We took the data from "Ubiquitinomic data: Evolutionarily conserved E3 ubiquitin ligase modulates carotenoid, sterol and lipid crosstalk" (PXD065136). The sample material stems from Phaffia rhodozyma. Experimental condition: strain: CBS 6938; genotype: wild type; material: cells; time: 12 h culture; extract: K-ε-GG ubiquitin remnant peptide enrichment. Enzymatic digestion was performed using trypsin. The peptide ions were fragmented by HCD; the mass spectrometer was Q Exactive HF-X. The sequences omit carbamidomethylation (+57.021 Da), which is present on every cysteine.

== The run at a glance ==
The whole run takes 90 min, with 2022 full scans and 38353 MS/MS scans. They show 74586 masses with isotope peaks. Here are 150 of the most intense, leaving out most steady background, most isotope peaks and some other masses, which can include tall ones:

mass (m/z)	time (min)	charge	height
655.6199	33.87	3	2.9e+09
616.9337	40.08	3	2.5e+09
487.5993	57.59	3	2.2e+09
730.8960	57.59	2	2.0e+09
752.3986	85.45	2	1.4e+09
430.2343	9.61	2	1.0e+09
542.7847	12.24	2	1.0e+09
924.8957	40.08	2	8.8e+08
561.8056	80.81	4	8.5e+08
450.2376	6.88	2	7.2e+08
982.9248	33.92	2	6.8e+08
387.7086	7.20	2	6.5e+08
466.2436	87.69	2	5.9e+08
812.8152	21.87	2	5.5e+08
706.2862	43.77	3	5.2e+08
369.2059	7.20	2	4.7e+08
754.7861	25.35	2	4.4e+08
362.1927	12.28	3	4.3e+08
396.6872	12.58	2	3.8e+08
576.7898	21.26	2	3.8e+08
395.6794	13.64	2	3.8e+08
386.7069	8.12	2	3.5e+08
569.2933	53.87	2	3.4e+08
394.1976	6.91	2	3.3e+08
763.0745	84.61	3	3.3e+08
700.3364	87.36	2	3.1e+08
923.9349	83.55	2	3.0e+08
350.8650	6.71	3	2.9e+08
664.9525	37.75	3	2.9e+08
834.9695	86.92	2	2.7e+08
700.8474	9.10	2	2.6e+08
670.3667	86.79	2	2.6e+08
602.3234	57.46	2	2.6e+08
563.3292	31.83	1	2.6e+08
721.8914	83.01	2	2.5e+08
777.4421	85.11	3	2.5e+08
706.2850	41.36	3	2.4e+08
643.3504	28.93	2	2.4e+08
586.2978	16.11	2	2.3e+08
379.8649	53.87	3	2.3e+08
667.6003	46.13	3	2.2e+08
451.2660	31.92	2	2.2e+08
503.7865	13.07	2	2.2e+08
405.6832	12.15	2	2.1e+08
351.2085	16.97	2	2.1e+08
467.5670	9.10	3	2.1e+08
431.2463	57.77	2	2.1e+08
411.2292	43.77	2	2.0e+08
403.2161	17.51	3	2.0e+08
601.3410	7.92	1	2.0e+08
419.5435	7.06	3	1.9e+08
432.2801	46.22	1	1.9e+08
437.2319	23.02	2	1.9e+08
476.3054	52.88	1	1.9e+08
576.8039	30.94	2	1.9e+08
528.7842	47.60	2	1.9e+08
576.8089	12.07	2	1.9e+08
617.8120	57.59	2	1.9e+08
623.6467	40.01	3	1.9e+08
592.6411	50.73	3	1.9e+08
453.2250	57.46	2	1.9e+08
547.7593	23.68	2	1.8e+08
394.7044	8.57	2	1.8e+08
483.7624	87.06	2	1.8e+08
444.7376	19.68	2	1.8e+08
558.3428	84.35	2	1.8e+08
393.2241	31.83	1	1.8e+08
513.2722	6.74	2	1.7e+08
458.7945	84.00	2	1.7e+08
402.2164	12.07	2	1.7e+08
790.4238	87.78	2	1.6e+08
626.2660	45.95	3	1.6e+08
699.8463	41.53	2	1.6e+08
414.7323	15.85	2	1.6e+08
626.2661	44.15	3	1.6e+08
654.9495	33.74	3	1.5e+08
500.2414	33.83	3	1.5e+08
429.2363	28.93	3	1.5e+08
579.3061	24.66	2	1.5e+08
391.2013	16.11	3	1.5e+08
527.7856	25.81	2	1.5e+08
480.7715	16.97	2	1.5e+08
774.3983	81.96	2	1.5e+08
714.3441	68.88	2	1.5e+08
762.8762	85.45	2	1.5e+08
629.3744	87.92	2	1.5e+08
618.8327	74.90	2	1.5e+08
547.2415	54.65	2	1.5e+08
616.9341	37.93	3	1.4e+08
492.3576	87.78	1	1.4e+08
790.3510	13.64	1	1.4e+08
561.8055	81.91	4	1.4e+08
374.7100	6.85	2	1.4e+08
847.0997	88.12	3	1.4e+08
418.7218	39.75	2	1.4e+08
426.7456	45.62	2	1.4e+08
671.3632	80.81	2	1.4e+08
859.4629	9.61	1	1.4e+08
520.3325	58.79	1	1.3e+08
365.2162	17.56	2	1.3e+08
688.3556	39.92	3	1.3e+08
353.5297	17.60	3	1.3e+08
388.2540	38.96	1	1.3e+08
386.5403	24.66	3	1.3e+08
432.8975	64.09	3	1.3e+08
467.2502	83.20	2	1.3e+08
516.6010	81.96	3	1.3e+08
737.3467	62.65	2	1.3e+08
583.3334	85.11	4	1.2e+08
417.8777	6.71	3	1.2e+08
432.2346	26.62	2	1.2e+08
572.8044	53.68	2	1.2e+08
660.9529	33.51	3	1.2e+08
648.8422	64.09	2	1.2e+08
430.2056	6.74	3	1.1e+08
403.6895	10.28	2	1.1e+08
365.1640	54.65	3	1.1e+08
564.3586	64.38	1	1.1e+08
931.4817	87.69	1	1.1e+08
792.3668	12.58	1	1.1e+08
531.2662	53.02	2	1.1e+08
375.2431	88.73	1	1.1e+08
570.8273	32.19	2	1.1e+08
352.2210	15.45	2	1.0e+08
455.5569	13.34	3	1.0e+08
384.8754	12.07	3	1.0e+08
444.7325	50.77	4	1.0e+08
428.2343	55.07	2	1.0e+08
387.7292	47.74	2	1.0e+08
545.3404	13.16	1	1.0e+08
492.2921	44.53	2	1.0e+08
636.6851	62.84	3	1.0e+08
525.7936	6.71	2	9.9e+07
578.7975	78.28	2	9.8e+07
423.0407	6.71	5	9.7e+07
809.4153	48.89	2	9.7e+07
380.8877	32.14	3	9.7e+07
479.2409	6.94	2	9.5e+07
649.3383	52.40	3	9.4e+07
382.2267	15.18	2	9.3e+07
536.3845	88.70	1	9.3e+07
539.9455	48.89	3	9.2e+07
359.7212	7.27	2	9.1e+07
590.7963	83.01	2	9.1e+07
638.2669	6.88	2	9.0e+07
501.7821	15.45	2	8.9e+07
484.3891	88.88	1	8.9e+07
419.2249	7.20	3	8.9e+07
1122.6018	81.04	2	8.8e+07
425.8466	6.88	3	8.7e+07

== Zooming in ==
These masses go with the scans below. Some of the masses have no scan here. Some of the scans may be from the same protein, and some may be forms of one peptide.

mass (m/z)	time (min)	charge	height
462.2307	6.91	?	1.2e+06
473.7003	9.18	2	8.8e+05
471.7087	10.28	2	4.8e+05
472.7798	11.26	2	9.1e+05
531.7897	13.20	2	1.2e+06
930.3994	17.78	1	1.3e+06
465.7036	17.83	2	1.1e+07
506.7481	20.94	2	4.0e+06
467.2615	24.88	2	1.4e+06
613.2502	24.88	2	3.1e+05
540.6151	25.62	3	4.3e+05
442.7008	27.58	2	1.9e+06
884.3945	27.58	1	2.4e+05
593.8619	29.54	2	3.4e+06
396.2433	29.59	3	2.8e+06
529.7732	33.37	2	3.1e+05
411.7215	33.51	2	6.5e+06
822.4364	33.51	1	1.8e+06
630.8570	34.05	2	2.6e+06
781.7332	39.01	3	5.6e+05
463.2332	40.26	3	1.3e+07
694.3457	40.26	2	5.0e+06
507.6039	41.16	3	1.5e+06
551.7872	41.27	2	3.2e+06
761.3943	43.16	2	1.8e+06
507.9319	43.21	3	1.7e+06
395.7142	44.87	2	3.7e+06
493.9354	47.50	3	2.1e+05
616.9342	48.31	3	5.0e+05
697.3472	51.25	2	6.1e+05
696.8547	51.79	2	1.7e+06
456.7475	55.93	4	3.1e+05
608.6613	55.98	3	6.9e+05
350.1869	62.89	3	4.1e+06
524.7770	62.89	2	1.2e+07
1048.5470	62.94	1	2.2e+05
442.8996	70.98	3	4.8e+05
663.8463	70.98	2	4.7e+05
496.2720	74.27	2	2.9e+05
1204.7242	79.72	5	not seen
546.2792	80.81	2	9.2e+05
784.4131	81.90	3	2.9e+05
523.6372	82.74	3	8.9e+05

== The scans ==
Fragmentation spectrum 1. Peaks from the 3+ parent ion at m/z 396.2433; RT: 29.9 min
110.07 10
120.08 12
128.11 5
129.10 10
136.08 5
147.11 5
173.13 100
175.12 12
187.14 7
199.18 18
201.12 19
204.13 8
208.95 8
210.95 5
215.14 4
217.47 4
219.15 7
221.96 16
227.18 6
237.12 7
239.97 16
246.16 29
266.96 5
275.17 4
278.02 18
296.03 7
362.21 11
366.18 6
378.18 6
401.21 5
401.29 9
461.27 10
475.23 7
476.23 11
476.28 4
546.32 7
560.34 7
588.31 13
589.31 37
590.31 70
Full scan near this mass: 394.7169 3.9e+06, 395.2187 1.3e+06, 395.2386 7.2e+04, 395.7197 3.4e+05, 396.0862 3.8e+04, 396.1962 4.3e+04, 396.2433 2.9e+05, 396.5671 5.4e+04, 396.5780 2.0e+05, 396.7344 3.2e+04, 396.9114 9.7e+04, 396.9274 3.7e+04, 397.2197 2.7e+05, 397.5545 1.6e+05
Best candidate: ILTGK(+114.04)VVSAGK
Confidence: highly likely
Source protein: 40s ribosomal protein s11 (A0A0F7SWC9, Phaffia rhodozyma)
Peak annotations:
| m/z | ion |
|---|---|
| 129.10 | y1-H2O |
| 147.11 | y1 |
| 199.18 | a2 |
| 204.13 | y2 |
| 227.18 | b2 |
| 275.17 | y3 |
| 362.21 | y4 |
| 461.27 | y5 |
| 560.34 | y6 |

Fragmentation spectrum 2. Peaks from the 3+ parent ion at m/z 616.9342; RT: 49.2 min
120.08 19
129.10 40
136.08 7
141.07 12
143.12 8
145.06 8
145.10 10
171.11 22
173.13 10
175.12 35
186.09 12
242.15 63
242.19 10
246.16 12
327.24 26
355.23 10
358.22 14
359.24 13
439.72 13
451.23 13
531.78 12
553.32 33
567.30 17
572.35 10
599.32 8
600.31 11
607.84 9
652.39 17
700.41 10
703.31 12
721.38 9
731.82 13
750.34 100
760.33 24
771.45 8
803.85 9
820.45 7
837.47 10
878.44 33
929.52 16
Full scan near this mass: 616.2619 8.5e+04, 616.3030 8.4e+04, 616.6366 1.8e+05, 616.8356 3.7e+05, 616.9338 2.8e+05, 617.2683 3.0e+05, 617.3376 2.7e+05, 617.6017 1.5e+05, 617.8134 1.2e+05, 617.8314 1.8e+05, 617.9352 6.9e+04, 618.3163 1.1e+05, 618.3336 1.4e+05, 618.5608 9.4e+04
Best candidate: unidentified

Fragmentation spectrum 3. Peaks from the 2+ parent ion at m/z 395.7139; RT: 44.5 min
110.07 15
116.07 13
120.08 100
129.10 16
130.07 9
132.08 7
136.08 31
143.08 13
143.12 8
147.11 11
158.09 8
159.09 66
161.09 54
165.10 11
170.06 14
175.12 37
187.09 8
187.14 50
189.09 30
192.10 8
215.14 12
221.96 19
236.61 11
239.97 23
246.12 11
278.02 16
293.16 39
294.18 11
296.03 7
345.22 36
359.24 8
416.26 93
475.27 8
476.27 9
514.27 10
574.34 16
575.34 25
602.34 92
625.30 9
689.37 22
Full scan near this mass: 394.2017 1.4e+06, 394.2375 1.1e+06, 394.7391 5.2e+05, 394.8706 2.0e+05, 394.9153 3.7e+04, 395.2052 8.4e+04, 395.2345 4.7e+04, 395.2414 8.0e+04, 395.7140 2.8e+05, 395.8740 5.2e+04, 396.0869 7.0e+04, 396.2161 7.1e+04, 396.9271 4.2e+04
Best candidate: TSWAGLR
Confidence: almost certain
Source protein: Mannosyl-oligosaccharide glucosidase (A0A0F7SFA3, Phaffia rhodozyma)
Peak annotations:
| m/z | ion |
|---|---|
| 158.09 | y1-NH3 |
| 159.09 | W immonium |
| 161.09 | a2 |
| 175.12 | y1 |
| 189.09 | b2 |
| 293.16 | y5-NH3 2+ |
| 345.22 | y3 |
| 416.26 | y4 |
| 602.34 | y5 |
| 689.37 | y6 |

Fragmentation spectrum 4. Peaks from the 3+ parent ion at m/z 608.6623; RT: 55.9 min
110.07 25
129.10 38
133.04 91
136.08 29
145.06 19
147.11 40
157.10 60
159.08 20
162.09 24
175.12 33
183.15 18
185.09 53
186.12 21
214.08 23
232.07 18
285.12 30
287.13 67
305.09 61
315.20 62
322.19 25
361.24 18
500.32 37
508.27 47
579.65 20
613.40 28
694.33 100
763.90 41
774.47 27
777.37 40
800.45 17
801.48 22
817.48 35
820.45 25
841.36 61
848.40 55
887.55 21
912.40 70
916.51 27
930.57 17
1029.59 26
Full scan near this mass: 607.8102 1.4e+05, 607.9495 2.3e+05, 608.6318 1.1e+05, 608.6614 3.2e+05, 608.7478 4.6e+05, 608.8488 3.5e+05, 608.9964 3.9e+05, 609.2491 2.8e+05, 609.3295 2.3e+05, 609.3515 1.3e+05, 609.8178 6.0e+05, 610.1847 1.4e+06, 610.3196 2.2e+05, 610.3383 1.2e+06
Best candidate: SPITCHVLDSTLGKPAK
Confidence: almost certain
Source protein: Transthyretin and related proteins (A0A0F7SLM2, Phaffia rhodozyma)
Peak annotations:
| m/z | ion |
|---|---|
| 110.07 | H immonium |
| 129.10 | y1-H2O |
| 133.04 | C(cam) immonium |
| 147.11 | y1 |
| 157.10 | a2 |
| 185.09 | b2 |
| 315.20 | y3 |
| 500.32 | y5 |
| 579.65 | y16 3+ |
| 613.40 | y6 |
| 763.90 | y14 2+ |
| 777.37 | b7-H2O |
| 801.48 | y8 |
| 820.45 | y15 2+ |
| 916.51 | y9 |
| 1029.59 | y10 |

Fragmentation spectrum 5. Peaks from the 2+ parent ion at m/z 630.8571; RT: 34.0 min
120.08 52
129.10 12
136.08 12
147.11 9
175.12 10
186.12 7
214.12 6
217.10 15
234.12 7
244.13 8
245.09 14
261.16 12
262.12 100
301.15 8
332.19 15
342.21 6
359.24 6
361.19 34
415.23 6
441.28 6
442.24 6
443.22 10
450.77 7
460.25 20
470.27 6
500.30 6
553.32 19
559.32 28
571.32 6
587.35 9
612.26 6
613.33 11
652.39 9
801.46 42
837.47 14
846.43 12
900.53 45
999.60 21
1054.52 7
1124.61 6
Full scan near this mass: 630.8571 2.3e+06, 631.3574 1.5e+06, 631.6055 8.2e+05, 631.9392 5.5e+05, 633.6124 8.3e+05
Best candidate: FNVVK(+114.04)VQANK
Confidence: almost certain
Source protein: 40s ribosomal protein s11 (A0A0F7SWC9, Phaffia rhodozyma)
Peak annotations:
| m/z | ion |
|---|---|
| 120.08 | F immonium |
| 129.10 | y1-H2O |
| 147.11 | y1 |
| 186.12 | int(NV-CO) |
| 214.12 | int(NV) |
| 234.12 | a2 |
| 244.13 | y2-NH3 |
| 245.09 | b2-NH3 |
| 261.16 | y2 |
| 262.12 | b2 |
| 332.19 | y3 |
| 342.21 | int(VK(+114.04)) |
| 361.19 | b3 |
| 441.28 | int(VVK(+114.04)) |
| 442.24 | b4-H2O |
| 443.22 | b4-NH3 |
| 450.77 | y7 2+ |
| 460.25 | b4 |
| 470.27 | int(K(+114.04)VQ) |
| 500.30 | y8 2+ |
| 559.32 | y5 |
| 801.46 | b6 |
| 900.53 | y7 |
| 999.60 | y8 |

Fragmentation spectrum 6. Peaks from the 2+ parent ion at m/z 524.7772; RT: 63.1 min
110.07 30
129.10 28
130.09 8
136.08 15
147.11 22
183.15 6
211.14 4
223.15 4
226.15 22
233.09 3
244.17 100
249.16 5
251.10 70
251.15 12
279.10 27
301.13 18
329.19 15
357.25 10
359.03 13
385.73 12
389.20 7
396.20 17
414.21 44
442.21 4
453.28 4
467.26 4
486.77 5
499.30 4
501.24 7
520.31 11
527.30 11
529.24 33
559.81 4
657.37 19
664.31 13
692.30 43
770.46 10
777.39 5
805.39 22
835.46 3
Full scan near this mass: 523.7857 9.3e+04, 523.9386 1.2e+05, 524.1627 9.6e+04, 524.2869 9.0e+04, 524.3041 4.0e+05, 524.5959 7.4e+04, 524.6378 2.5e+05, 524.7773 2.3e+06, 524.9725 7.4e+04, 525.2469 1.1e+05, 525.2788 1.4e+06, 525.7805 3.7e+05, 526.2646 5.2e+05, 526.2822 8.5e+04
Best candidate: DYLHYIPK
Confidence: almost certain
Source protein: 40s ribosomal protein s11 (A0A0F7SWC9, Phaffia rhodozyma)
Peak annotations:
| m/z | ion |
|---|---|
| 110.07 | H immonium |
| 129.10 | y1-H2O |
| 130.09 | y1-NH3 |
| 136.08 | Y immonium |
| 147.11 | y1 |
| 183.15 | int(IP-CO) |
| 211.14 | int(IP) |
| 223.15 | int(LH-CO) |
| 226.15 | y2-H2O |
| 244.17 | y2 |
| 251.10 | a2 |
| 251.15 | int(LH) |
| 279.10 | b2 |
| 301.13 | int(HY) |
| 329.19 | y5 2+ |
| 357.25 | y3 |
| 385.73 | y6 2+ |
| 414.21 | int(YLH) |
| 467.26 | y7 2+ |
| 501.24 | a4 |
| 520.31 | y4 |
| 527.30 | int(LHYI) |
| 529.24 | b4 |
| 657.37 | y5 |
| 664.31 | a5 |
| 692.30 | b5 |
| 770.46 | y6 |
| 777.39 | a6 |
| 805.39 | b6 |

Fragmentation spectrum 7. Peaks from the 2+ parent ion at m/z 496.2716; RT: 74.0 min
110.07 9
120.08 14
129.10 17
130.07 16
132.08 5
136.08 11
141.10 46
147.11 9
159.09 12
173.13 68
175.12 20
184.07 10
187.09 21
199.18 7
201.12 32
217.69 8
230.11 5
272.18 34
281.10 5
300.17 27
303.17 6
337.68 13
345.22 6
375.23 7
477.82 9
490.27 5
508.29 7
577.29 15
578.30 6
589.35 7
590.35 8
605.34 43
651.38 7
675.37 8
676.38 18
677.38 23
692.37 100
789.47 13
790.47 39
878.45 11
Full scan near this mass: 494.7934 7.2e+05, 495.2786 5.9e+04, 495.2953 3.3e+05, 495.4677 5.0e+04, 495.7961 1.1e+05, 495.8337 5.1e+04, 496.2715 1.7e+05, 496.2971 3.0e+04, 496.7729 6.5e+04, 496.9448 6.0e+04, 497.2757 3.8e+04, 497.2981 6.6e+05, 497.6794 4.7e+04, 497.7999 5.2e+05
Best candidate: LWSPYGIR
Confidence: almost certain
Source protein: Mannosyl-oligosaccharide glucosidase (A0A0F7SFA3, Phaffia rhodozyma)
Peak annotations:
| m/z | ion |
|---|---|
| 136.08 | Y immonium |
| 159.09 | W immonium |
| 175.12 | y1 |
| 272.18 | a2 |
| 300.17 | b2 |
| 303.17 | y5 2+ |
| 337.68 | y6-H2O 2+ |
| 345.22 | y3 |
| 508.29 | y4 |
| 605.34 | y5 |
| 692.37 | y6 |
| 878.45 | y7 |

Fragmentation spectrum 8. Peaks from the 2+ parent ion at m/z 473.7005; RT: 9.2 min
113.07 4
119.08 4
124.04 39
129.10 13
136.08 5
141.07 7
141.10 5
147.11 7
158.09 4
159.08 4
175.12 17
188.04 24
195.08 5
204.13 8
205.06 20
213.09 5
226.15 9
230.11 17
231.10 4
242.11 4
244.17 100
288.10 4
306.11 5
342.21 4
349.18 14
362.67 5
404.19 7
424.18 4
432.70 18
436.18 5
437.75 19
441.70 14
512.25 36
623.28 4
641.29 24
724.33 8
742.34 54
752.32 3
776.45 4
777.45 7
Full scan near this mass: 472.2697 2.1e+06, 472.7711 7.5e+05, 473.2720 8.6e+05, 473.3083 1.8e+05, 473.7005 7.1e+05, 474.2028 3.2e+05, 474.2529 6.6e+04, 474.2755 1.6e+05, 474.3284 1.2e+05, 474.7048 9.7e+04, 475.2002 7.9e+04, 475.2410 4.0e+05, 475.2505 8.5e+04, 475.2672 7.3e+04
Best candidate: GM(+15.99)TEYSSR
Confidence: almost certain
Source protein: Splicing factor SPF30 (A0A0F7SEP9, Phaffia rhodozyma)
Peak annotations:
| m/z | ion |
|---|---|
| 136.08 | Y immonium |
| 141.07 | b2-CH4SO |
| 158.09 | y1-NH3 |
| 175.12 | y1 |
| 205.06 | b2 |
| 242.11 | b3-CH4SO |
| 288.10 | b3-H2O |
| 306.11 | b3 |
| 349.18 | y3 |
| 362.67 | y6-H2O 2+ |
| 436.18 | y7-H2O 2+ |
| 441.70 | precursor-CH4SO 2+ |
| 512.25 | y4 |
| 623.28 | y5-H2O |
| 641.29 | y5 |
| 724.33 | y6-H2O |
| 742.34 | y6 |

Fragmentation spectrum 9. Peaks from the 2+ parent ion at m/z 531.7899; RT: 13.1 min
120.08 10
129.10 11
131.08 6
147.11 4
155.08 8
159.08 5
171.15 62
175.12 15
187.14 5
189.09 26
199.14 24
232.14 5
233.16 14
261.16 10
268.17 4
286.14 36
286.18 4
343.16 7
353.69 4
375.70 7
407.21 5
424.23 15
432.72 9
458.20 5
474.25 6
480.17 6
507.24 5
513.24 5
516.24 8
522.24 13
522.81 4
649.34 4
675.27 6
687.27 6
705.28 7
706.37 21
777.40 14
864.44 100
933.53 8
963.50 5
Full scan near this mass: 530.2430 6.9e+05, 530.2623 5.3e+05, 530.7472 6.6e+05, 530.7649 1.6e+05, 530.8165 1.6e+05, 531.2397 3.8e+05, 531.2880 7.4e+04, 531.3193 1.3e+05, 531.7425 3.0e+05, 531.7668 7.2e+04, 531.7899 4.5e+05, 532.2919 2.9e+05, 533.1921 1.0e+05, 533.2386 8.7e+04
Best candidate: VVSAGK(+114.04)MTR
Confidence: almost certain
Source protein: 40s ribosomal protein s11 (A0A0F7SWC9, Phaffia rhodozyma)
Peak annotations:
| m/z | ion |
|---|---|
| 131.08 | int(SA-CO) |
| 159.08 | int(SA) |
| 171.15 | a2 |
| 175.12 | y1 |
| 199.14 | b2 |
| 268.17 | b3-H2O |
| 286.18 | b3 |
| 353.69 | y5 2+ |
| 407.21 | y3 |
| 432.72 | y7 2+ |
| 649.34 | y4 |
| 706.37 | y5 |
| 777.40 | y6 |
| 864.44 | y7 |
| 963.50 | y8 |

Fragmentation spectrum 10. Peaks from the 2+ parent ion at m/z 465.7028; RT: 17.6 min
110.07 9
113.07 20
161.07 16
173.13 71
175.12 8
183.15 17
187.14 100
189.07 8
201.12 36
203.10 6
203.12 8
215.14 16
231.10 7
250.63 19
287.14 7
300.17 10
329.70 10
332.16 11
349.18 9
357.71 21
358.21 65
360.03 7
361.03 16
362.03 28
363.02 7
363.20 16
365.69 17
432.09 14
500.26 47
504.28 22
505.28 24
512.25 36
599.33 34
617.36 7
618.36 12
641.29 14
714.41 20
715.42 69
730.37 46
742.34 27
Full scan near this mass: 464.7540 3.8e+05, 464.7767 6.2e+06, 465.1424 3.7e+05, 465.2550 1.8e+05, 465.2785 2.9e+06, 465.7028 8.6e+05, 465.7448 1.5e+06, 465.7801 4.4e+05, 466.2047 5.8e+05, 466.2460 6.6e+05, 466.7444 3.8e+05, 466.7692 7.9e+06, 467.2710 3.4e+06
Relative to scan 8, this peptide measures about 16.00 Da lighter. The peaks in common include that scan's y1, y3, y4, y5 and y6. Shifted by that mass: scan 8's b2 to 189.07.
Best candidate: GMTEYSSR
Confidence: highly likely
Source protein: Splicing factor SPF30 (A0A0F7SEP9, Phaffia rhodozyma)
Peak annotations:
| m/z | ion |
|---|---|
| 161.07 | a2 |
| 175.12 | y1 |
| 189.07 | b2 |
| 349.18 | y3 |
| 512.25 | y4 |
| 641.29 | y5 |
| 742.34 | y6 |

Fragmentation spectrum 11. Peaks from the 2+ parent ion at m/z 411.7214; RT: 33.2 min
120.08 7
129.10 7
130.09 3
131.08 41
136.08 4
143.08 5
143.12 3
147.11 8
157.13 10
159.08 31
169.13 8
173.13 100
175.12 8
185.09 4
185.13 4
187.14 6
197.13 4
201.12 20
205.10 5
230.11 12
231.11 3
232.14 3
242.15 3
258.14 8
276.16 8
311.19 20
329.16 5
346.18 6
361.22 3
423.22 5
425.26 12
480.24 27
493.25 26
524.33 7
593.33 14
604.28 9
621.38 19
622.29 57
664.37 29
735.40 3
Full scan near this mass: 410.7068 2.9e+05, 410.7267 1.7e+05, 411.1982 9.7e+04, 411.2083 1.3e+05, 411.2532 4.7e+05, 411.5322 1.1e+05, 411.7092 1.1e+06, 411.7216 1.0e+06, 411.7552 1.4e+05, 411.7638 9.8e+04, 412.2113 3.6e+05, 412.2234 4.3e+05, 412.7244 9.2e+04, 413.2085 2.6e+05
Best candidate: SAAIGFEK
Confidence: almost certain
Source protein: 40s ribosomal protein s11 (A0A0F7SWC9, Phaffia rhodozyma)
Peak annotations:
| m/z | ion |
|---|---|
| 120.08 | F immonium |
| 129.10 | y1-H2O |
| 130.09 | y1-NH3 |
| 131.08 | a2 |
| 147.11 | y1 |
| 159.08 | b2 |
| 230.11 | b3 |
| 242.15 | int(AIG) |
| 258.14 | y2-H2O |
| 276.16 | y2 |
| 423.22 | y3 |
| 480.24 | y4 |
| 593.33 | y5 |
| 664.37 | y6 |
| 735.40 | y7 |

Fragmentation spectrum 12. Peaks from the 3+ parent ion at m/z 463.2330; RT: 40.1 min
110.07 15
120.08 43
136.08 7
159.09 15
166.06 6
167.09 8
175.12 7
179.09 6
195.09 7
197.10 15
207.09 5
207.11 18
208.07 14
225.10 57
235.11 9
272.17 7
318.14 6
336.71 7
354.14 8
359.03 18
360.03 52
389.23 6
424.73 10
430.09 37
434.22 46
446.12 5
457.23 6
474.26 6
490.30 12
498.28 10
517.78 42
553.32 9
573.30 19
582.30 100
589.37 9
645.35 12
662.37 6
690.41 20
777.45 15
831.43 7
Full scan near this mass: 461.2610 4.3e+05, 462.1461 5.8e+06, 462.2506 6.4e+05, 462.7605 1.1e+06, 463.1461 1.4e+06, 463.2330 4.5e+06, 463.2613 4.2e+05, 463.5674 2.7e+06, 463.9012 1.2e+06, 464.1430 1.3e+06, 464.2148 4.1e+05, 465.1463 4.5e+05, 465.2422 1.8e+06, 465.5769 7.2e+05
Best candidate: SHESVWFSRPR
Confidence: almost certain
Source protein: 40s ribosomal protein s11 (A0A0F7SWC9, Phaffia rhodozyma)
Peak annotations:
| m/z | ion |
|---|---|
| 110.07 | H immonium |
| 120.08 | F immonium |
| 159.09 | W immonium |
| 175.12 | y1 |
| 197.10 | a2 |
| 207.09 | b2-H2O |
| 207.11 | int(FS-CO) |
| 225.10 | b2 |
| 235.11 | int(FS) |
| 272.17 | y2 |
| 354.14 | b3 |
| 424.73 | y6 2+ |
| 434.22 | y10 3+ |
| 457.23 | precursor-H2O 3+ |
| 474.26 | y7 2+ |
| 498.28 | y4-NH3 |
| 517.78 | y8 2+ |
| 573.30 | y9-H2O 2+ |
| 582.30 | y9 2+ |
| 645.35 | y5-NH3 |
| 662.37 | y5 |
| 831.43 | y6-NH3 |

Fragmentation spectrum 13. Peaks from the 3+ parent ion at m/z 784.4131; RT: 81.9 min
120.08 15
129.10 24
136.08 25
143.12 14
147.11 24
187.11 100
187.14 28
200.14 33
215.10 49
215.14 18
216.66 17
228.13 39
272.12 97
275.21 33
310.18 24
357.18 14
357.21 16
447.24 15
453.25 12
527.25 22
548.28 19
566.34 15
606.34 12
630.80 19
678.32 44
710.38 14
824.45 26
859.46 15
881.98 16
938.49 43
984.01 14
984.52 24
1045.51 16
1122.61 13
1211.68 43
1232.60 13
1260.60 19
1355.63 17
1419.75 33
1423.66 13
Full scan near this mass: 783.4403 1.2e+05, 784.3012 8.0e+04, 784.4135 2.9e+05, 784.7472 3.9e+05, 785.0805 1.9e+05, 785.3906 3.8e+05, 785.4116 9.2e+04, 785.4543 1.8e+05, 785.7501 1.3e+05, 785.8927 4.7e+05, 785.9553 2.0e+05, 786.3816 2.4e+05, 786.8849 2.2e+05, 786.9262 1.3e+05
Best candidate: DVGLGFK(+114.04)TPAEAINGTYIDKK
Confidence: almost certain
Source protein: 40s ribosomal protein s11 (A0A0F7SWC9, Phaffia rhodozyma)
Peak annotations:
| m/z | ion |
|---|---|
| 120.08 | F immonium |
| 129.10 | y1-H2O |
| 136.08 | Y immonium |
| 147.11 | y1 |
| 187.11 | a2 |
| 200.14 | int(IN-CO) |
| 215.10 | b2 |
| 228.13 | int(IN) |
| 272.12 | b3 |
| 275.21 | y2 |
| 357.21 | int(IDK) |
| 447.24 | int(GFK(+114.04)) |
| 548.28 | int(GFK(+114.04)T) |
| 710.38 | y13 2+ |
| 824.45 | y7 |
| 881.98 | y15 2+ |
| 938.49 | y8 |
| 984.01 | y17 2+ |
| 984.52 | y17 2+ isotope |
| 1122.61 | y10 |
| 1419.75 | y13 |

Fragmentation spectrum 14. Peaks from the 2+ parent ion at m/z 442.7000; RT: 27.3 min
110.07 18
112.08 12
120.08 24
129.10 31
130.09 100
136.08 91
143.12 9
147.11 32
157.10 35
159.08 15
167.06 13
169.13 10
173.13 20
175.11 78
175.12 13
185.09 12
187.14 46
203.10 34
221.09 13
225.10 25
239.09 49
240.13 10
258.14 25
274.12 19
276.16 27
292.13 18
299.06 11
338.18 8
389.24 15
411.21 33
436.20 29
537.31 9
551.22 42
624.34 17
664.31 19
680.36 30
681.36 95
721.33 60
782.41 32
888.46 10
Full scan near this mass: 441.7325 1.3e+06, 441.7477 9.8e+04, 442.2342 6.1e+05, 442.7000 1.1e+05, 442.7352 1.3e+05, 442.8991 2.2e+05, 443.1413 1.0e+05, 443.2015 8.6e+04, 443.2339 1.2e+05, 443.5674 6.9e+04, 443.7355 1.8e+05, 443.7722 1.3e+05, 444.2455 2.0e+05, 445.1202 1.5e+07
Best candidate: YGIDTCR
Confidence: almost certain
Source protein: 40s ribosomal protein s11 (A0A0F7SWC9, Phaffia rhodozyma)
Peak annotations:
| m/z | ion |
|---|---|
| 136.08 | Y immonium |
| 175.12 | y1 |
| 221.09 | b2 |
| 436.20 | y3 |
| 551.22 | y4 |
| 664.31 | y5 |
| 721.33 | y6 |

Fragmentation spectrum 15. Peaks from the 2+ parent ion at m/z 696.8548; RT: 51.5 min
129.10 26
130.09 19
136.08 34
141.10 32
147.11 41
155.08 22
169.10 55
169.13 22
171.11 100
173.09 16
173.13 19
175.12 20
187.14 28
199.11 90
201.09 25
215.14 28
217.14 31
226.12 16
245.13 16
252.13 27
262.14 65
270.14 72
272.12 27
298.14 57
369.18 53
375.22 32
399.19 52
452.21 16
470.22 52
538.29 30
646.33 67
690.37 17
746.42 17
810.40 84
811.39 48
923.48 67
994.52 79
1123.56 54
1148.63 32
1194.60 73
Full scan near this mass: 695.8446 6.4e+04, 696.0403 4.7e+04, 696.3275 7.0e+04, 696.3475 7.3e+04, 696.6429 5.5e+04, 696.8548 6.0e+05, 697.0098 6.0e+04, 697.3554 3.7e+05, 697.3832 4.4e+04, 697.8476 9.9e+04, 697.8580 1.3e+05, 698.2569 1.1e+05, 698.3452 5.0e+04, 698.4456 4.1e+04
Best candidate: TPAEAINGTYIDK
Confidence: almost certain
Source protein: 40s ribosomal protein s11 (A0A0F7SWC9, Phaffia rhodozyma)
Peak annotations:
| m/z | ion |
|---|---|
| 129.10 | y1-H2O |
| 130.09 | y1-NH3 |
| 136.08 | Y immonium |
| 141.10 | int(PA-CO) |
| 147.11 | y1 |
| 169.10 | int(PA) |
| 171.11 | a2 |
| 173.09 | int(AE-CO) |
| 199.11 | b2 |
| 201.09 | int(AE) |
| 252.13 | b3-H2O |
| 262.14 | y2 |
| 270.14 | b3 |
| 272.12 | int(AEA) |
| 298.14 | int(PAE) |
| 369.18 | int(PAEA) |
| 375.22 | y3 |
| 399.19 | b4 |
| 452.21 | b5-H2O |
| 470.22 | b5 |
| 538.29 | y4 |
| 646.33 | y12 2+ |
| 810.40 | y7 |
| 923.48 | y8 |
| 994.52 | y9 |
| 1123.56 | y10 |
| 1194.60 | y11 |

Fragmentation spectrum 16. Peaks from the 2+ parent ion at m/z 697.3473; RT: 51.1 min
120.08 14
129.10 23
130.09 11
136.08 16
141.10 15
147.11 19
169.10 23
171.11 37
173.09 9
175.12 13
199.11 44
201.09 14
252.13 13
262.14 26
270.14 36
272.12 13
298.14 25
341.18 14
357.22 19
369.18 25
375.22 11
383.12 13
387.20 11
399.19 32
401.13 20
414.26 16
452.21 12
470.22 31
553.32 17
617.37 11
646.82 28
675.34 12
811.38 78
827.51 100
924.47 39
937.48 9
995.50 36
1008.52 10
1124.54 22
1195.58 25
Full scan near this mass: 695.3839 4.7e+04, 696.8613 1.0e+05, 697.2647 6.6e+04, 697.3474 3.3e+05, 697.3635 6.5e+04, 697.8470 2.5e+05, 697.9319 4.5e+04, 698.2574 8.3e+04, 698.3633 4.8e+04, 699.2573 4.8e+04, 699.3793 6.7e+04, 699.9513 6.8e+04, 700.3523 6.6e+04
Against scan 15, the neutral mass is about 0.99 Da heavier. Recurring here: scan 15's b2, b3, b4, b5, y1, y2 and y3. Shifted by that mass: that scan's y7 to 811.38, y8 to 924.47, y9 to 995.50, y10 to 1124.54, y11 to 1195.58.
Best candidate: TPAEAIN(+0.98)GTYIDK
Confidence: highly likely
Source protein: 40s ribosomal protein s11 (A0A0F7SWC9, Phaffia rhodozyma)
Peak annotations:
| m/z | ion |
|---|---|
| 129.10 | y1-H2O |
| 130.09 | y1-NH3 |
| 136.08 | Y immonium |
| 141.10 | int(PA-CO) |
| 147.11 | y1 |
| 169.10 | int(PA) |
| 171.11 | a2 |
| 173.09 | int(AE-CO) |
| 199.11 | b2 |
| 201.09 | int(AE) |
| 252.13 | b3-H2O |
| 262.14 | y2 |
| 270.14 | b3 |
| 272.12 | int(AEA) |
| 298.14 | int(PAE) |
| 369.18 | int(PAEA) |
| 375.22 | y3 |
| 399.19 | b4 |
| 452.21 | b5-H2O |
| 470.22 | b5 |
| 646.82 | y12 2+ |
| 811.38 | y7 |
| 924.47 | y8 |
| 995.50 | y9 |
| 1124.54 | y10 |
| 1195.58 | y11 |

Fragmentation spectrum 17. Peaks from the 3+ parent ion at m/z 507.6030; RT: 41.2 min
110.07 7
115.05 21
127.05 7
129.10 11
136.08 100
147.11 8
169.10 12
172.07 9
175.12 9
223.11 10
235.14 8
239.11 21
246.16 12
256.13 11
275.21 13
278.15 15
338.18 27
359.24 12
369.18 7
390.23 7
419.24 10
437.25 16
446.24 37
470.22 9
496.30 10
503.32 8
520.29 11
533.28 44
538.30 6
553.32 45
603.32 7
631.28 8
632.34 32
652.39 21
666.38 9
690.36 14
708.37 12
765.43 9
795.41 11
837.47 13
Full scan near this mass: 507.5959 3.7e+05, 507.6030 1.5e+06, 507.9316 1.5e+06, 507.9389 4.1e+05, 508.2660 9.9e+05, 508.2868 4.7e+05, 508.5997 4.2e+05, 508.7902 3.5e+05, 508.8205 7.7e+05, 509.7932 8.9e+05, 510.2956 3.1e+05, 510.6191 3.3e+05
Compared with scan 15, this peptide measures about 128.09 Da heavier. Shared peaks include that scan's b5 and y1. Moved by the same mass: that scan's y2 to 390.23 (y3 here), y3 to 503.32 (y4 here), y4 to 666.38 (y5 here).
Best candidate: TPAEAINGTYIDKK
Confidence: highly likely
Source protein: 40s ribosomal protein s11 (A0A0F7SWC9, Phaffia rhodozyma)
Peak annotations:
| m/z | ion |
|---|---|
| 129.10 | y1-H2O |
| 136.08 | Y immonium |
| 147.11 | y1 |
| 275.21 | y2 |
| 369.18 | int(PAEA) |
| 390.23 | y3 |
| 470.22 | b5 |
| 503.32 | y4 |
| 666.38 | y5 |

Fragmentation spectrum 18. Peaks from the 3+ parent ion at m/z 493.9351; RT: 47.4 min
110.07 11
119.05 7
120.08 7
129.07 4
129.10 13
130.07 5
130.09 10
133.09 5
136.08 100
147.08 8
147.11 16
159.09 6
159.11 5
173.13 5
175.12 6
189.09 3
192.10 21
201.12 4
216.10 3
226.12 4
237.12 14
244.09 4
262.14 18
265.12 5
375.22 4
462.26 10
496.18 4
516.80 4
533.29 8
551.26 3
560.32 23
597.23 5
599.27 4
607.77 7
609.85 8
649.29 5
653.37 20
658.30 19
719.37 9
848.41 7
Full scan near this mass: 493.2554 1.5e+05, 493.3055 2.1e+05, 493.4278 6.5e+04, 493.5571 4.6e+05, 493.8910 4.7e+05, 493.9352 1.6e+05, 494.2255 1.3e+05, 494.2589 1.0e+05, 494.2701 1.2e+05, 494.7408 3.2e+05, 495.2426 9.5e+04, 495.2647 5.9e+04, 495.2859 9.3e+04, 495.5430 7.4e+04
Best candidate: SSSVSINRPTYLR
Confidence: highly likely
Source protein: Uncharacterized protein (A0A0F7SSZ3, Phaffia rhodozyma)
Peak annotations:
| m/z | ion |
|---|---|
| 136.08 | Y immonium |
| 147.08 | a2 |
| 173.13 | int(SI-CO) |
| 175.12 | y1 |
| 201.12 | int(SI) |
| 237.12 | int(TY-CO) |
| 244.09 | b3-H2O |
| 265.12 | int(TY) |
| 516.80 | y8 2+ |
| 560.32 | y9 2+ |
| 609.85 | y10 2+ |
| 653.37 | y11 2+ |
| 658.30 | b7-NH3 |

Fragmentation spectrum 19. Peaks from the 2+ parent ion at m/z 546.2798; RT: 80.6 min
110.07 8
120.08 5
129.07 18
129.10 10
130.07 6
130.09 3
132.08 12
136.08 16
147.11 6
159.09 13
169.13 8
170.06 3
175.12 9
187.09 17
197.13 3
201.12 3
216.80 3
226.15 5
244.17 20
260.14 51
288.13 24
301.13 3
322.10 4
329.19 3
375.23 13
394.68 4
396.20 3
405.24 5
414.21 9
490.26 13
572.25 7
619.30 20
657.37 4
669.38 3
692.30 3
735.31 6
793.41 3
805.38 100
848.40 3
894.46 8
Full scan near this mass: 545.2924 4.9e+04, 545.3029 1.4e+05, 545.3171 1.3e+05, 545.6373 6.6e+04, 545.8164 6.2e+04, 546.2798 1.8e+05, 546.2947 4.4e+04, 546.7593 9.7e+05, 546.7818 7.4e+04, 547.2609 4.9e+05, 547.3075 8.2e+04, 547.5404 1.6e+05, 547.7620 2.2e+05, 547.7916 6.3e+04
Against scan 6, the neutral mass is about 43.01 Da heavier. Shared peaks include that scan's y1, y2, y5 and y5 2+. Moved by the same mass: scan 6's b2 to 322.10, b4 to 572.25, b5 to 735.31, b6 to 848.40.
Best candidate: (+43.01)-DYLHYIPK
Confidence: more likely than not
Source protein: 40s ribosomal protein s11 (A0A0F7SWC9, Phaffia rhodozyma), if the peptide is right
Peak annotations:
| m/z | ion |
|---|---|
| 110.07 | H immonium |
| 129.10 | y1-H2O |
| 130.09 | y1-NH3 |
| 136.08 | Y immonium |
| 147.11 | y1 |
| 226.15 | y2-H2O |
| 244.17 | y2 |
| 322.10 | b2 |
| 329.19 | y5 2+ |
| 572.25 | b4 |
| 657.37 | y5 |
| 735.31 | b5 |
| 848.40 | b6 |

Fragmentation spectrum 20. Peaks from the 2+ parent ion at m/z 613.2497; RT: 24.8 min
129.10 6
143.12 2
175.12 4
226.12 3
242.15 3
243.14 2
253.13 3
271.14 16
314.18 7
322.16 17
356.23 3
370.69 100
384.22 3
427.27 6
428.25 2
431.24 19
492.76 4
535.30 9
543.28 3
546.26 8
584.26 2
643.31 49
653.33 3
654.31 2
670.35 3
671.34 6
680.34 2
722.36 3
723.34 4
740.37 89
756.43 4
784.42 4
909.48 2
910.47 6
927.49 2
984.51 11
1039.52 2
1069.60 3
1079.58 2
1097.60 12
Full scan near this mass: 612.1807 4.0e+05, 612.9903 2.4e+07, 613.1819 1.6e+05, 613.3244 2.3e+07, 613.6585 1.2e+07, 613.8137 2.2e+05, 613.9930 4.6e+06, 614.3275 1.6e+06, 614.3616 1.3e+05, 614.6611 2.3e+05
Best candidate: not identified

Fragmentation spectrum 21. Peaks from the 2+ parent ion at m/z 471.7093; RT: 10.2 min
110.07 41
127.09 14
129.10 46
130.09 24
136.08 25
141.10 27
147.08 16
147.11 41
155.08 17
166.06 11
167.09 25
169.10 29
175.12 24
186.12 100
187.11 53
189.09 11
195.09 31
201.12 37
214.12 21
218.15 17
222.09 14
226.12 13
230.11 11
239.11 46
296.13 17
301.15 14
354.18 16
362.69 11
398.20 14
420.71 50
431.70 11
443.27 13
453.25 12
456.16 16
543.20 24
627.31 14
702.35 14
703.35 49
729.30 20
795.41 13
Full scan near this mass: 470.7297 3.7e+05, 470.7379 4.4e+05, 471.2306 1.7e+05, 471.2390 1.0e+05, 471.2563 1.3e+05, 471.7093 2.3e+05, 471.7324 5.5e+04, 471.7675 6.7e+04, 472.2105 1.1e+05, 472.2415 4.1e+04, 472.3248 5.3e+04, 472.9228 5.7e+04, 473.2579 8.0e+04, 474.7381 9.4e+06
Best candidate: NVSAHCSPA
Confidence: less likely
Source protein: 40s ribosomal protein s11 (A0A0F7SWC9, Phaffia rhodozyma), if the peptide is right
Peak annotations:
| m/z | ion |
|---|---|
| 110.07 | H immonium |
| 169.10 | y2-H2O |
| 186.12 | a2 |
| 187.11 | y2 |
| 214.12 | b2 |
| 296.13 | int(SAH) |
| 301.15 | b3 |
| 354.18 | b4-H2O |
| 456.16 | int(SAHC) |
| 729.30 | y7 |

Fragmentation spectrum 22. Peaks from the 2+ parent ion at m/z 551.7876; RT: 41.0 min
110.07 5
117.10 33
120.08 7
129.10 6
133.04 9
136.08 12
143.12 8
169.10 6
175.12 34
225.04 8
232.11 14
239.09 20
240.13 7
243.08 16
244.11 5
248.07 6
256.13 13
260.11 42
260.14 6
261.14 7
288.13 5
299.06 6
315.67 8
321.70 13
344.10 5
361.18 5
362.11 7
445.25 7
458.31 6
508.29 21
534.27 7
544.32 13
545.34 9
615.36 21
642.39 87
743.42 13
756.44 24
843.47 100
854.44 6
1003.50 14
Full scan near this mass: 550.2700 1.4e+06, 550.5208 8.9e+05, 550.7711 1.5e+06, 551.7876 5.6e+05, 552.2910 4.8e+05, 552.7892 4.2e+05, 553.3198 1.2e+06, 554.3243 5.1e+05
Best candidate: VCSNPSGLIR
Confidence: almost certain
Source protein: 40s ribosomal protein s11 (A0A0F7SWC9, Phaffia rhodozyma)
Peak annotations:
| m/z | ion |
|---|---|
| 133.04 | C(cam) immonium |
| 175.12 | y1 |
| 232.11 | a2 |
| 248.07 | int(CS) |
| 260.11 | b2 |
| 321.70 | y6 2+ |
| 344.10 | int(CSN-H2O) |
| 362.11 | int(CSN) |
| 458.31 | y4 |
| 545.34 | y5 |
| 642.39 | y6 |
| 756.44 | y7 |
| 843.47 | y8 |
| 1003.50 | y9 |
Another precursor seems to contribute: GSITQAVQAAR (2+, m/z 551.30): y4 445.25, y5 544.32, y6 615.36, y7 743.42

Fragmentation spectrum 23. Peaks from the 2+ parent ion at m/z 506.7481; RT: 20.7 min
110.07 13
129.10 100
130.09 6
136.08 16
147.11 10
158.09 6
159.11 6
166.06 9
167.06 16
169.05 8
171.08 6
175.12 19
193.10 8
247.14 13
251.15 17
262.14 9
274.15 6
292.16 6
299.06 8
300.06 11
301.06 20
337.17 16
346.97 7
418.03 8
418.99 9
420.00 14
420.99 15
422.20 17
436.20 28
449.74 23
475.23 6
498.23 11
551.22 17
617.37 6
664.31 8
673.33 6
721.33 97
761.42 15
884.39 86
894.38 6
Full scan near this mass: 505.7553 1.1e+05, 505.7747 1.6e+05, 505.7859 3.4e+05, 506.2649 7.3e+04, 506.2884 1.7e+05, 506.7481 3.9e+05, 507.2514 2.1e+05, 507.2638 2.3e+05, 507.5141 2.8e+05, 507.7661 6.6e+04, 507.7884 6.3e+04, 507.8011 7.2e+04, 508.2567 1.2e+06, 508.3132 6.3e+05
Relative to scan 14, this peptide measures about 128.10 Da heavier. The peaks in common include that scan's y1, y3, y4, y5 and y6.
Best candidate: KYGIDTCR
Confidence: almost certain
Source protein: 40s ribosomal protein s11 (A0A0F7SWC9, Phaffia rhodozyma)
Peak annotations:
| m/z | ion |
|---|---|
| 136.08 | Y immonium |
| 158.09 | y1-NH3 |
| 175.12 | y1 |
| 274.15 | b2-H2O |
| 292.16 | b2 |
| 436.20 | y3 |
| 498.23 | precursor-NH3 2+ |
| 551.22 | y4 |
| 664.31 | y5 |
| 721.33 | y6 |
| 884.39 | y7 |

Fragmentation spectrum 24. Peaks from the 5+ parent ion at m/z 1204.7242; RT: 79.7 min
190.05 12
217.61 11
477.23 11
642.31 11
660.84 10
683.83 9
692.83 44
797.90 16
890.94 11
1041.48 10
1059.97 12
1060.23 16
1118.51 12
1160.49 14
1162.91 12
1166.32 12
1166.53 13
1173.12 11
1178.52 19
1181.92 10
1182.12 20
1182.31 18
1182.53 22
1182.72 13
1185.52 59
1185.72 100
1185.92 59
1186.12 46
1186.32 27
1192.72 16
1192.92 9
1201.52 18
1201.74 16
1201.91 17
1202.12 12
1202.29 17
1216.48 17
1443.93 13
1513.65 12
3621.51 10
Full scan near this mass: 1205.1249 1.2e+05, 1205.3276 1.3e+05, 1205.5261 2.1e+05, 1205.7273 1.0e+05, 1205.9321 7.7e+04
Best candidate: unassigned

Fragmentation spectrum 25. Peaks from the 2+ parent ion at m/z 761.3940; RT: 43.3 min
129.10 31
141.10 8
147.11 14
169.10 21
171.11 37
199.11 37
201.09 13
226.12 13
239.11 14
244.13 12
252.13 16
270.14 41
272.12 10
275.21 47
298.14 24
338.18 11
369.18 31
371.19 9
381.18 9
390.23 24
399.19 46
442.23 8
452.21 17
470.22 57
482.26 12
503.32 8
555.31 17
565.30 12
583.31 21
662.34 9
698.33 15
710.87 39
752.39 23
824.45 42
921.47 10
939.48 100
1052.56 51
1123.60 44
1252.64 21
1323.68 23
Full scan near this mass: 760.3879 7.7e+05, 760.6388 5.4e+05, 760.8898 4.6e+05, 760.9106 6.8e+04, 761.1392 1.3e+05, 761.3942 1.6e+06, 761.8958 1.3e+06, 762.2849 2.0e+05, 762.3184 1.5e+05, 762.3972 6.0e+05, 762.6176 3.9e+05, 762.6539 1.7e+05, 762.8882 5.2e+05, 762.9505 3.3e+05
Relative to scan 17, the neutral mass is about 0.99 Da heavier. The peaks in common include scan 17's b5, y1, y2, y3 and y4.
Best candidate: TPAEAIN(+0.98)GTYIDKK
Confidence: almost certain
Source protein: 40s ribosomal protein s11 (A0A0F7SWC9, Phaffia rhodozyma)
Peak annotations:
| m/z | ion |
|---|---|
| 129.10 | y1-H2O |
| 141.10 | int(PA-CO) |
| 147.11 | y1 |
| 169.10 | int(PA) |
| 171.11 | a2 |
| 199.11 | b2 |
| 201.09 | int(AE) |
| 244.13 | int(DK) |
| 252.13 | b3-H2O |
| 270.14 | b3 |
| 272.12 | int(AEA) |
| 275.21 | y2 |
| 298.14 | int(PAE) |
| 369.18 | int(PAEA) |
| 371.19 | a4 |
| 381.18 | b4-H2O |
| 390.23 | y3 |
| 399.19 | b4 |
| 442.23 | a5 |
| 452.21 | b5-H2O |
| 470.22 | b5 |
| 482.26 | int(PAEAI) |
| 503.32 | y4 |
| 555.31 | a6 |
| 565.30 | b6-H2O |
| 583.31 | b6 |
| 662.34 | y12 2+ |
| 698.33 | b7 |
| 710.87 | y13 2+ |
| 752.39 | precursor-H2O 2+ |
| 824.45 | y7 |
| 921.47 | y8-H2O |
| 939.48 | y8 |
| 1052.56 | y9 |
| 1123.60 | y10 |
| 1252.64 | y11 |
| 1323.68 | y12 |

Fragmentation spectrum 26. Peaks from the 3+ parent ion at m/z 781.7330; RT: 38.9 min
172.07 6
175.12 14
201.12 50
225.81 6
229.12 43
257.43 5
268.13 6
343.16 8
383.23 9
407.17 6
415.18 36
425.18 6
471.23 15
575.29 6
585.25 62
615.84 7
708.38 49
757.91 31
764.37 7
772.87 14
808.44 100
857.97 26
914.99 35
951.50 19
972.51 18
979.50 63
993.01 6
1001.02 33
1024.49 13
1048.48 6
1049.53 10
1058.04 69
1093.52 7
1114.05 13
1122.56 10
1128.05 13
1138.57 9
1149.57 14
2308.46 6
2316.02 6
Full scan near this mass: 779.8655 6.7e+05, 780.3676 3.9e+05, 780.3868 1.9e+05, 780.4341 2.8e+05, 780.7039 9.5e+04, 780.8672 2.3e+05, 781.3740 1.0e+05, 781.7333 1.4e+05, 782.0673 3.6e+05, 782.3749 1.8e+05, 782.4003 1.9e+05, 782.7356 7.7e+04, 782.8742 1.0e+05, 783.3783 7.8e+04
Best candidate: VENGDNVTVGQCRPLSK(+114.04)TVR
Confidence: almost certain
Source protein: 40s ribosomal protein s11 (A0A0F7SWC9, Phaffia rhodozyma)
Peak annotations:
| m/z | ion |
|---|---|
| 172.07 | int(NG) |
| 175.12 | y1 |
| 201.12 | a2 |
| 229.12 | b2 |
| 343.16 | b3 |
| 615.84 | y9 2+ |
| 708.38 | y11 2+ |
| 757.91 | y12 2+ |
| 808.44 | y13 2+ |
| 857.97 | y14 2+ |
| 914.99 | y15 2+ |
| 972.51 | y16 2+ |
| 1001.02 | y17 2+ |
| 1049.53 | y18-NH3 2+ |
| 1058.04 | y18 2+ |
| 1114.05 | y19-NH3 2+ |
| 1122.56 | y19 2+ |

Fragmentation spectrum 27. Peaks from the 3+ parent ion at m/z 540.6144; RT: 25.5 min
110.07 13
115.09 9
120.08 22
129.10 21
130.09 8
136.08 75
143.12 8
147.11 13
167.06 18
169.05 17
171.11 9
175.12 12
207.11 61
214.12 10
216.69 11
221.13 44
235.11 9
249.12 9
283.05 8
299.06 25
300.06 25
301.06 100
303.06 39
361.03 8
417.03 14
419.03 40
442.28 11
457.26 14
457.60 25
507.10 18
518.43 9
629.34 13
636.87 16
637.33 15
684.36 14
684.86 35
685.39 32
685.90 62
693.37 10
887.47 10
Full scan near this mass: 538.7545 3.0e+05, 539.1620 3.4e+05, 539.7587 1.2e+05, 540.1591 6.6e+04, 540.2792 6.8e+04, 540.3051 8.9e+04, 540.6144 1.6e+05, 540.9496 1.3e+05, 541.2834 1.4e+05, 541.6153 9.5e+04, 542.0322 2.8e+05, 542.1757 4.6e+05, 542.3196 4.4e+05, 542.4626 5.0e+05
Best candidate: AYQK(+114.04)QHLFQNTK
Confidence: highly likely
Source protein: 40s ribosomal protein s11 (A0A0F7SWC9, Phaffia rhodozyma)
Peak annotations:
| m/z | ion |
|---|---|
| 110.07 | H immonium |
| 120.08 | F immonium |
| 129.10 | y1-H2O |
| 130.09 | y1-NH3 |
| 136.08 | Y immonium |
| 147.11 | y1 |
| 207.11 | a2 |
| 235.11 | b2 |
| 629.34 | y9 2+ |
| 637.33 | y5 |
| 684.36 | y10-H2O 2+ |
| 684.86 | y10-NH3 2+ |
| 693.37 | y10 2+ |
| 887.47 | y7 |

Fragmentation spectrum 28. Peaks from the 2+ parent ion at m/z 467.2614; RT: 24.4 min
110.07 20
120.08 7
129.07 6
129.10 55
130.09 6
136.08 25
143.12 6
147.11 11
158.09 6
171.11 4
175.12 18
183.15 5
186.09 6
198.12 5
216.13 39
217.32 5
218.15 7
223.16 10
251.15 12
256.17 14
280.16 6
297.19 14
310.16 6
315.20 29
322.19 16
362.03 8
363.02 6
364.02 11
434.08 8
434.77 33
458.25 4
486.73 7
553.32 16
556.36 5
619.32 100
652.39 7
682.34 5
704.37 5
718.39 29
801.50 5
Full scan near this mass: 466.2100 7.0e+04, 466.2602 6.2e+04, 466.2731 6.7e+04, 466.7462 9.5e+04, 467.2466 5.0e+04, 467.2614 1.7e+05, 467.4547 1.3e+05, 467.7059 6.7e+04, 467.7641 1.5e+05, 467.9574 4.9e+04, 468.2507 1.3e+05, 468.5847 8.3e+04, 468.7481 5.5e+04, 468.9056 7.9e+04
Best candidate: SKVPAEFR
Confidence: about even
Source protein: Mannosyl-oligosaccharide glucosidase (A0A0F7SFA3, Phaffia rhodozyma), if the peptide is right
Peak annotations:
| m/z | ion |
|---|---|
| 120.08 | F immonium |
| 158.09 | y1-NH3 |
| 175.12 | y1 |
| 198.12 | b2-H2O |
| 216.13 | b2 |
| 297.19 | b3-H2O |
| 310.16 | y5 2+ |
| 315.20 | b3 |
| 322.19 | y2 |
| 619.32 | y5 |
| 718.39 | y6 |

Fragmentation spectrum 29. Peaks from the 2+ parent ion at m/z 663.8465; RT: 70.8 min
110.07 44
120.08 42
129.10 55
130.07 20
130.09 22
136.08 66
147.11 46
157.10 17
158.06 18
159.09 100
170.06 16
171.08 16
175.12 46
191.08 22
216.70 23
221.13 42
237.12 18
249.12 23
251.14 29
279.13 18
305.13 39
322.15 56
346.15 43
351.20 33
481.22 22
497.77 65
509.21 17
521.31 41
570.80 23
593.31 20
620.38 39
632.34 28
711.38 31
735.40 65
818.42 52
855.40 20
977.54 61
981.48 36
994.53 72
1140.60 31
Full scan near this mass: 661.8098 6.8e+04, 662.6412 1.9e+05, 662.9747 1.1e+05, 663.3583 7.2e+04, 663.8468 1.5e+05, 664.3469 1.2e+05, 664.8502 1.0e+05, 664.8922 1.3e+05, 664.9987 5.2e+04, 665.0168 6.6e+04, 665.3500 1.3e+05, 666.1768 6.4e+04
Best candidate: WYK(+114.04)DVGLGFK
Confidence: almost certain
Source protein: 40s ribosomal protein s11 (A0A0F7SWC9, Phaffia rhodozyma)
Peak annotations:
| m/z | ion |
|---|---|
| 120.08 | F immonium |
| 129.10 | y1-H2O |
| 130.09 | y1-NH3 |
| 136.08 | Y immonium |
| 147.11 | y1 |
| 157.10 | int(VG) |
| 159.09 | W immonium |
| 322.15 | a2 |
| 351.20 | y3 |
| 521.31 | y5 |
| 570.80 | y9 2+ |
| 620.38 | y6 |
| 735.40 | y7 |
| 977.54 | y8 |
| 1140.60 | y9 |

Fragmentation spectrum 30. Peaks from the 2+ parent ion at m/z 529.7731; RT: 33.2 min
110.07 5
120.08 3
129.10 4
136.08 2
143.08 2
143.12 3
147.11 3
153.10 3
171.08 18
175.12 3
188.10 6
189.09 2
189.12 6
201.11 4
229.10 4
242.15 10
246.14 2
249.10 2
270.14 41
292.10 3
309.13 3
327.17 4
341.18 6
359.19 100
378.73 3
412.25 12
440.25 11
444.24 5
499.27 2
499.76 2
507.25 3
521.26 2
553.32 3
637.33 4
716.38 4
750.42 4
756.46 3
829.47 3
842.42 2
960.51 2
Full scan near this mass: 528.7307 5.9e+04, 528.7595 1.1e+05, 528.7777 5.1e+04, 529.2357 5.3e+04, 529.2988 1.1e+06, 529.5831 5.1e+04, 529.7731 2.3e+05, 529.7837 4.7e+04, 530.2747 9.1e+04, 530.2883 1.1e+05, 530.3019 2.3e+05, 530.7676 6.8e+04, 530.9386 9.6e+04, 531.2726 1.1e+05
Best candidate: (+43.01)-QHLFQNTK
Confidence: about even
Source protein: 40s ribosomal protein s11 (A0A0F7SWC9, Phaffia rhodozyma), if the peptide is right
Peak annotations:
| m/z | ion |
|---|---|
| 110.07 | H immonium |
| 120.08 | F immonium |
| 129.10 | y1-H2O |
| 147.11 | y1 |
| 292.10 | b2-NH3 |
| 309.13 | b2 |
| 444.24 | y7 2+ |
| 521.26 | precursor-NH3 2+ |
| 637.33 | y5 |
| 750.42 | y6 |

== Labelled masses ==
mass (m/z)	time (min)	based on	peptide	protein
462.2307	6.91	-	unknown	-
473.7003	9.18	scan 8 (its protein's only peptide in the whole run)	GM(+15.99)TEYSSR	Splicing factor SPF30 (A0A0F7SEP9) (rests on one peptide)
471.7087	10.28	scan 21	NVSAHCSPA (only a guess)	40s ribosomal protein s11 (A0A0F7SWC9), if the peptide is right
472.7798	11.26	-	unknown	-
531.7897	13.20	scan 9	VVSAGK(+114.04)MTR	40s ribosomal protein s11 (A0A0F7SWC9)
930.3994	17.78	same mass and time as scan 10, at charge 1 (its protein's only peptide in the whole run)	GMTEYSSR	Splicing factor SPF30 (A0A0F7SEP9) (rests on one peptide)
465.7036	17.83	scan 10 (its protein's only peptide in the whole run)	GMTEYSSR	Splicing factor SPF30 (A0A0F7SEP9) (rests on one peptide)
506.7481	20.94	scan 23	KYGIDTCR	40s ribosomal protein s11 (A0A0F7SWC9)
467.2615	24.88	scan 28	SKVPAEFR (uncertain)	Mannosyl-oligosaccharide glucosidase (A0A0F7SFA3), if the peptide is right
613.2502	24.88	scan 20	unknown	-
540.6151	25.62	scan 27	AYQK(+114.04)QHLFQNTK	40s ribosomal protein s11 (A0A0F7SWC9)
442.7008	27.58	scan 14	YGIDTCR	40s ribosomal protein s11 (A0A0F7SWC9)
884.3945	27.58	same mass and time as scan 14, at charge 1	YGIDTCR	40s ribosomal protein s11 (A0A0F7SWC9)
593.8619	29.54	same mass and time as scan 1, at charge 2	ILTGK(+114.04)VVSAGK	40s ribosomal protein s11 (A0A0F7SWC9)
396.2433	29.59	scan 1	ILTGK(+114.04)VVSAGK	40s ribosomal protein s11 (A0A0F7SWC9)
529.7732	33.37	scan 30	(+43.01)-QHLFQNTK (only a guess)	40s ribosomal protein s11 (A0A0F7SWC9), if the peptide is right
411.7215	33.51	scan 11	SAAIGFEK	40s ribosomal protein s11 (A0A0F7SWC9)
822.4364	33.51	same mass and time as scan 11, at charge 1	SAAIGFEK	40s ribosomal protein s11 (A0A0F7SWC9)
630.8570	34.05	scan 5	FNVVK(+114.04)VQANK	40s ribosomal protein s11 (A0A0F7SWC9)
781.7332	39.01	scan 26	VENGDNVTVGQCRPLSK(+114.04)TVR	40s ribosomal protein s11 (A0A0F7SWC9)
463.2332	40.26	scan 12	SHESVWFSRPR	40s ribosomal protein s11 (A0A0F7SWC9)
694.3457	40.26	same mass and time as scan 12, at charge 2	SHESVWFSRPR	40s ribosomal protein s11 (A0A0F7SWC9)
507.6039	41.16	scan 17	TPAEAINGTYIDKK	40s ribosomal protein s11 (A0A0F7SWC9)
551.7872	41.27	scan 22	VCSNPSGLIR	40s ribosomal protein s11 (A0A0F7SWC9)
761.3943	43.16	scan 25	TPAEAIN(+0.98)GTYIDKK	40s ribosomal protein s11 (A0A0F7SWC9)
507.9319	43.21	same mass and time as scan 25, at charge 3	TPAEAIN(+0.98)GTYIDKK	40s ribosomal protein s11 (A0A0F7SWC9)
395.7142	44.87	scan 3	TSWAGLR	Mannosyl-oligosaccharide glucosidase (A0A0F7SFA3)
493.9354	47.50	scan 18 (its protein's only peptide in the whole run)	SSSVSINRPTYLR	Uncharacterized protein (A0A0F7SSZ3) (rests on one peptide)
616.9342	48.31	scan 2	unknown	-
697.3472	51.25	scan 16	TPAEAIN(+0.98)GTYIDK	40s ribosomal protein s11 (A0A0F7SWC9)
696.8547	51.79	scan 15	TPAEAINGTYIDK	40s ribosomal protein s11 (A0A0F7SWC9)
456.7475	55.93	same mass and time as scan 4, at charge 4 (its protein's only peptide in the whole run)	SPITCHVLDSTLGKPAK	Transthyretin and related proteins (A0A0F7SLM2) (rests on one peptide)
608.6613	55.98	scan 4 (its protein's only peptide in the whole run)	SPITCHVLDSTLGKPAK	Transthyretin and related proteins (A0A0F7SLM2) (rests on one peptide)
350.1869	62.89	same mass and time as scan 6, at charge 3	DYLHYIPK	40s ribosomal protein s11 (A0A0F7SWC9)
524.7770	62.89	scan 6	DYLHYIPK	40s ribosomal protein s11 (A0A0F7SWC9)
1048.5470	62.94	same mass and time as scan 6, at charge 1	DYLHYIPK	40s ribosomal protein s11 (A0A0F7SWC9)
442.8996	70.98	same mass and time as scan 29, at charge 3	WYK(+114.04)DVGLGFK	40s ribosomal protein s11 (A0A0F7SWC9)
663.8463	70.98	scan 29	WYK(+114.04)DVGLGFK	40s ribosomal protein s11 (A0A0F7SWC9)
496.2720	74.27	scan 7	LWSPYGIR	Mannosyl-oligosaccharide glucosidase (A0A0F7SFA3)
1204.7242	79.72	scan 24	unknown	-
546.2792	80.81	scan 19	(+43.01)-DYLHYIPK (uncertain)	40s ribosomal protein s11 (A0A0F7SWC9), if the peptide is right
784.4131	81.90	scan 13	DVGLGFK(+114.04)TPAEAINGTYIDKK	40s ribosomal protein s11 (A0A0F7SWC9)
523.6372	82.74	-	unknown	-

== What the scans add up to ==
- Scans 1, 5, 6, 9, 11, 12, 13, 14, 15, 16, 17, 22, 23, 25, 26, 27 and 29: 15 peptides of 40s ribosomal protein s11 (A0A0F7SWC9, Phaffia rhodozyma). These scans cover residues 7-17, 28-45, 52-59, 109-120, 134-157, 170-183, 190-197 and 218-247 of its 256 residues. Scans 19, 21 and 30 may belong here too.
- Scans 3 and 7: 2 peptides of Mannosyl-oligosaccharide glucosidase (A0A0F7SFA3, Phaffia rhodozyma). These scans cover residues 223-229 and 718-725 of its 829 residues. Scan 28 may belong here too.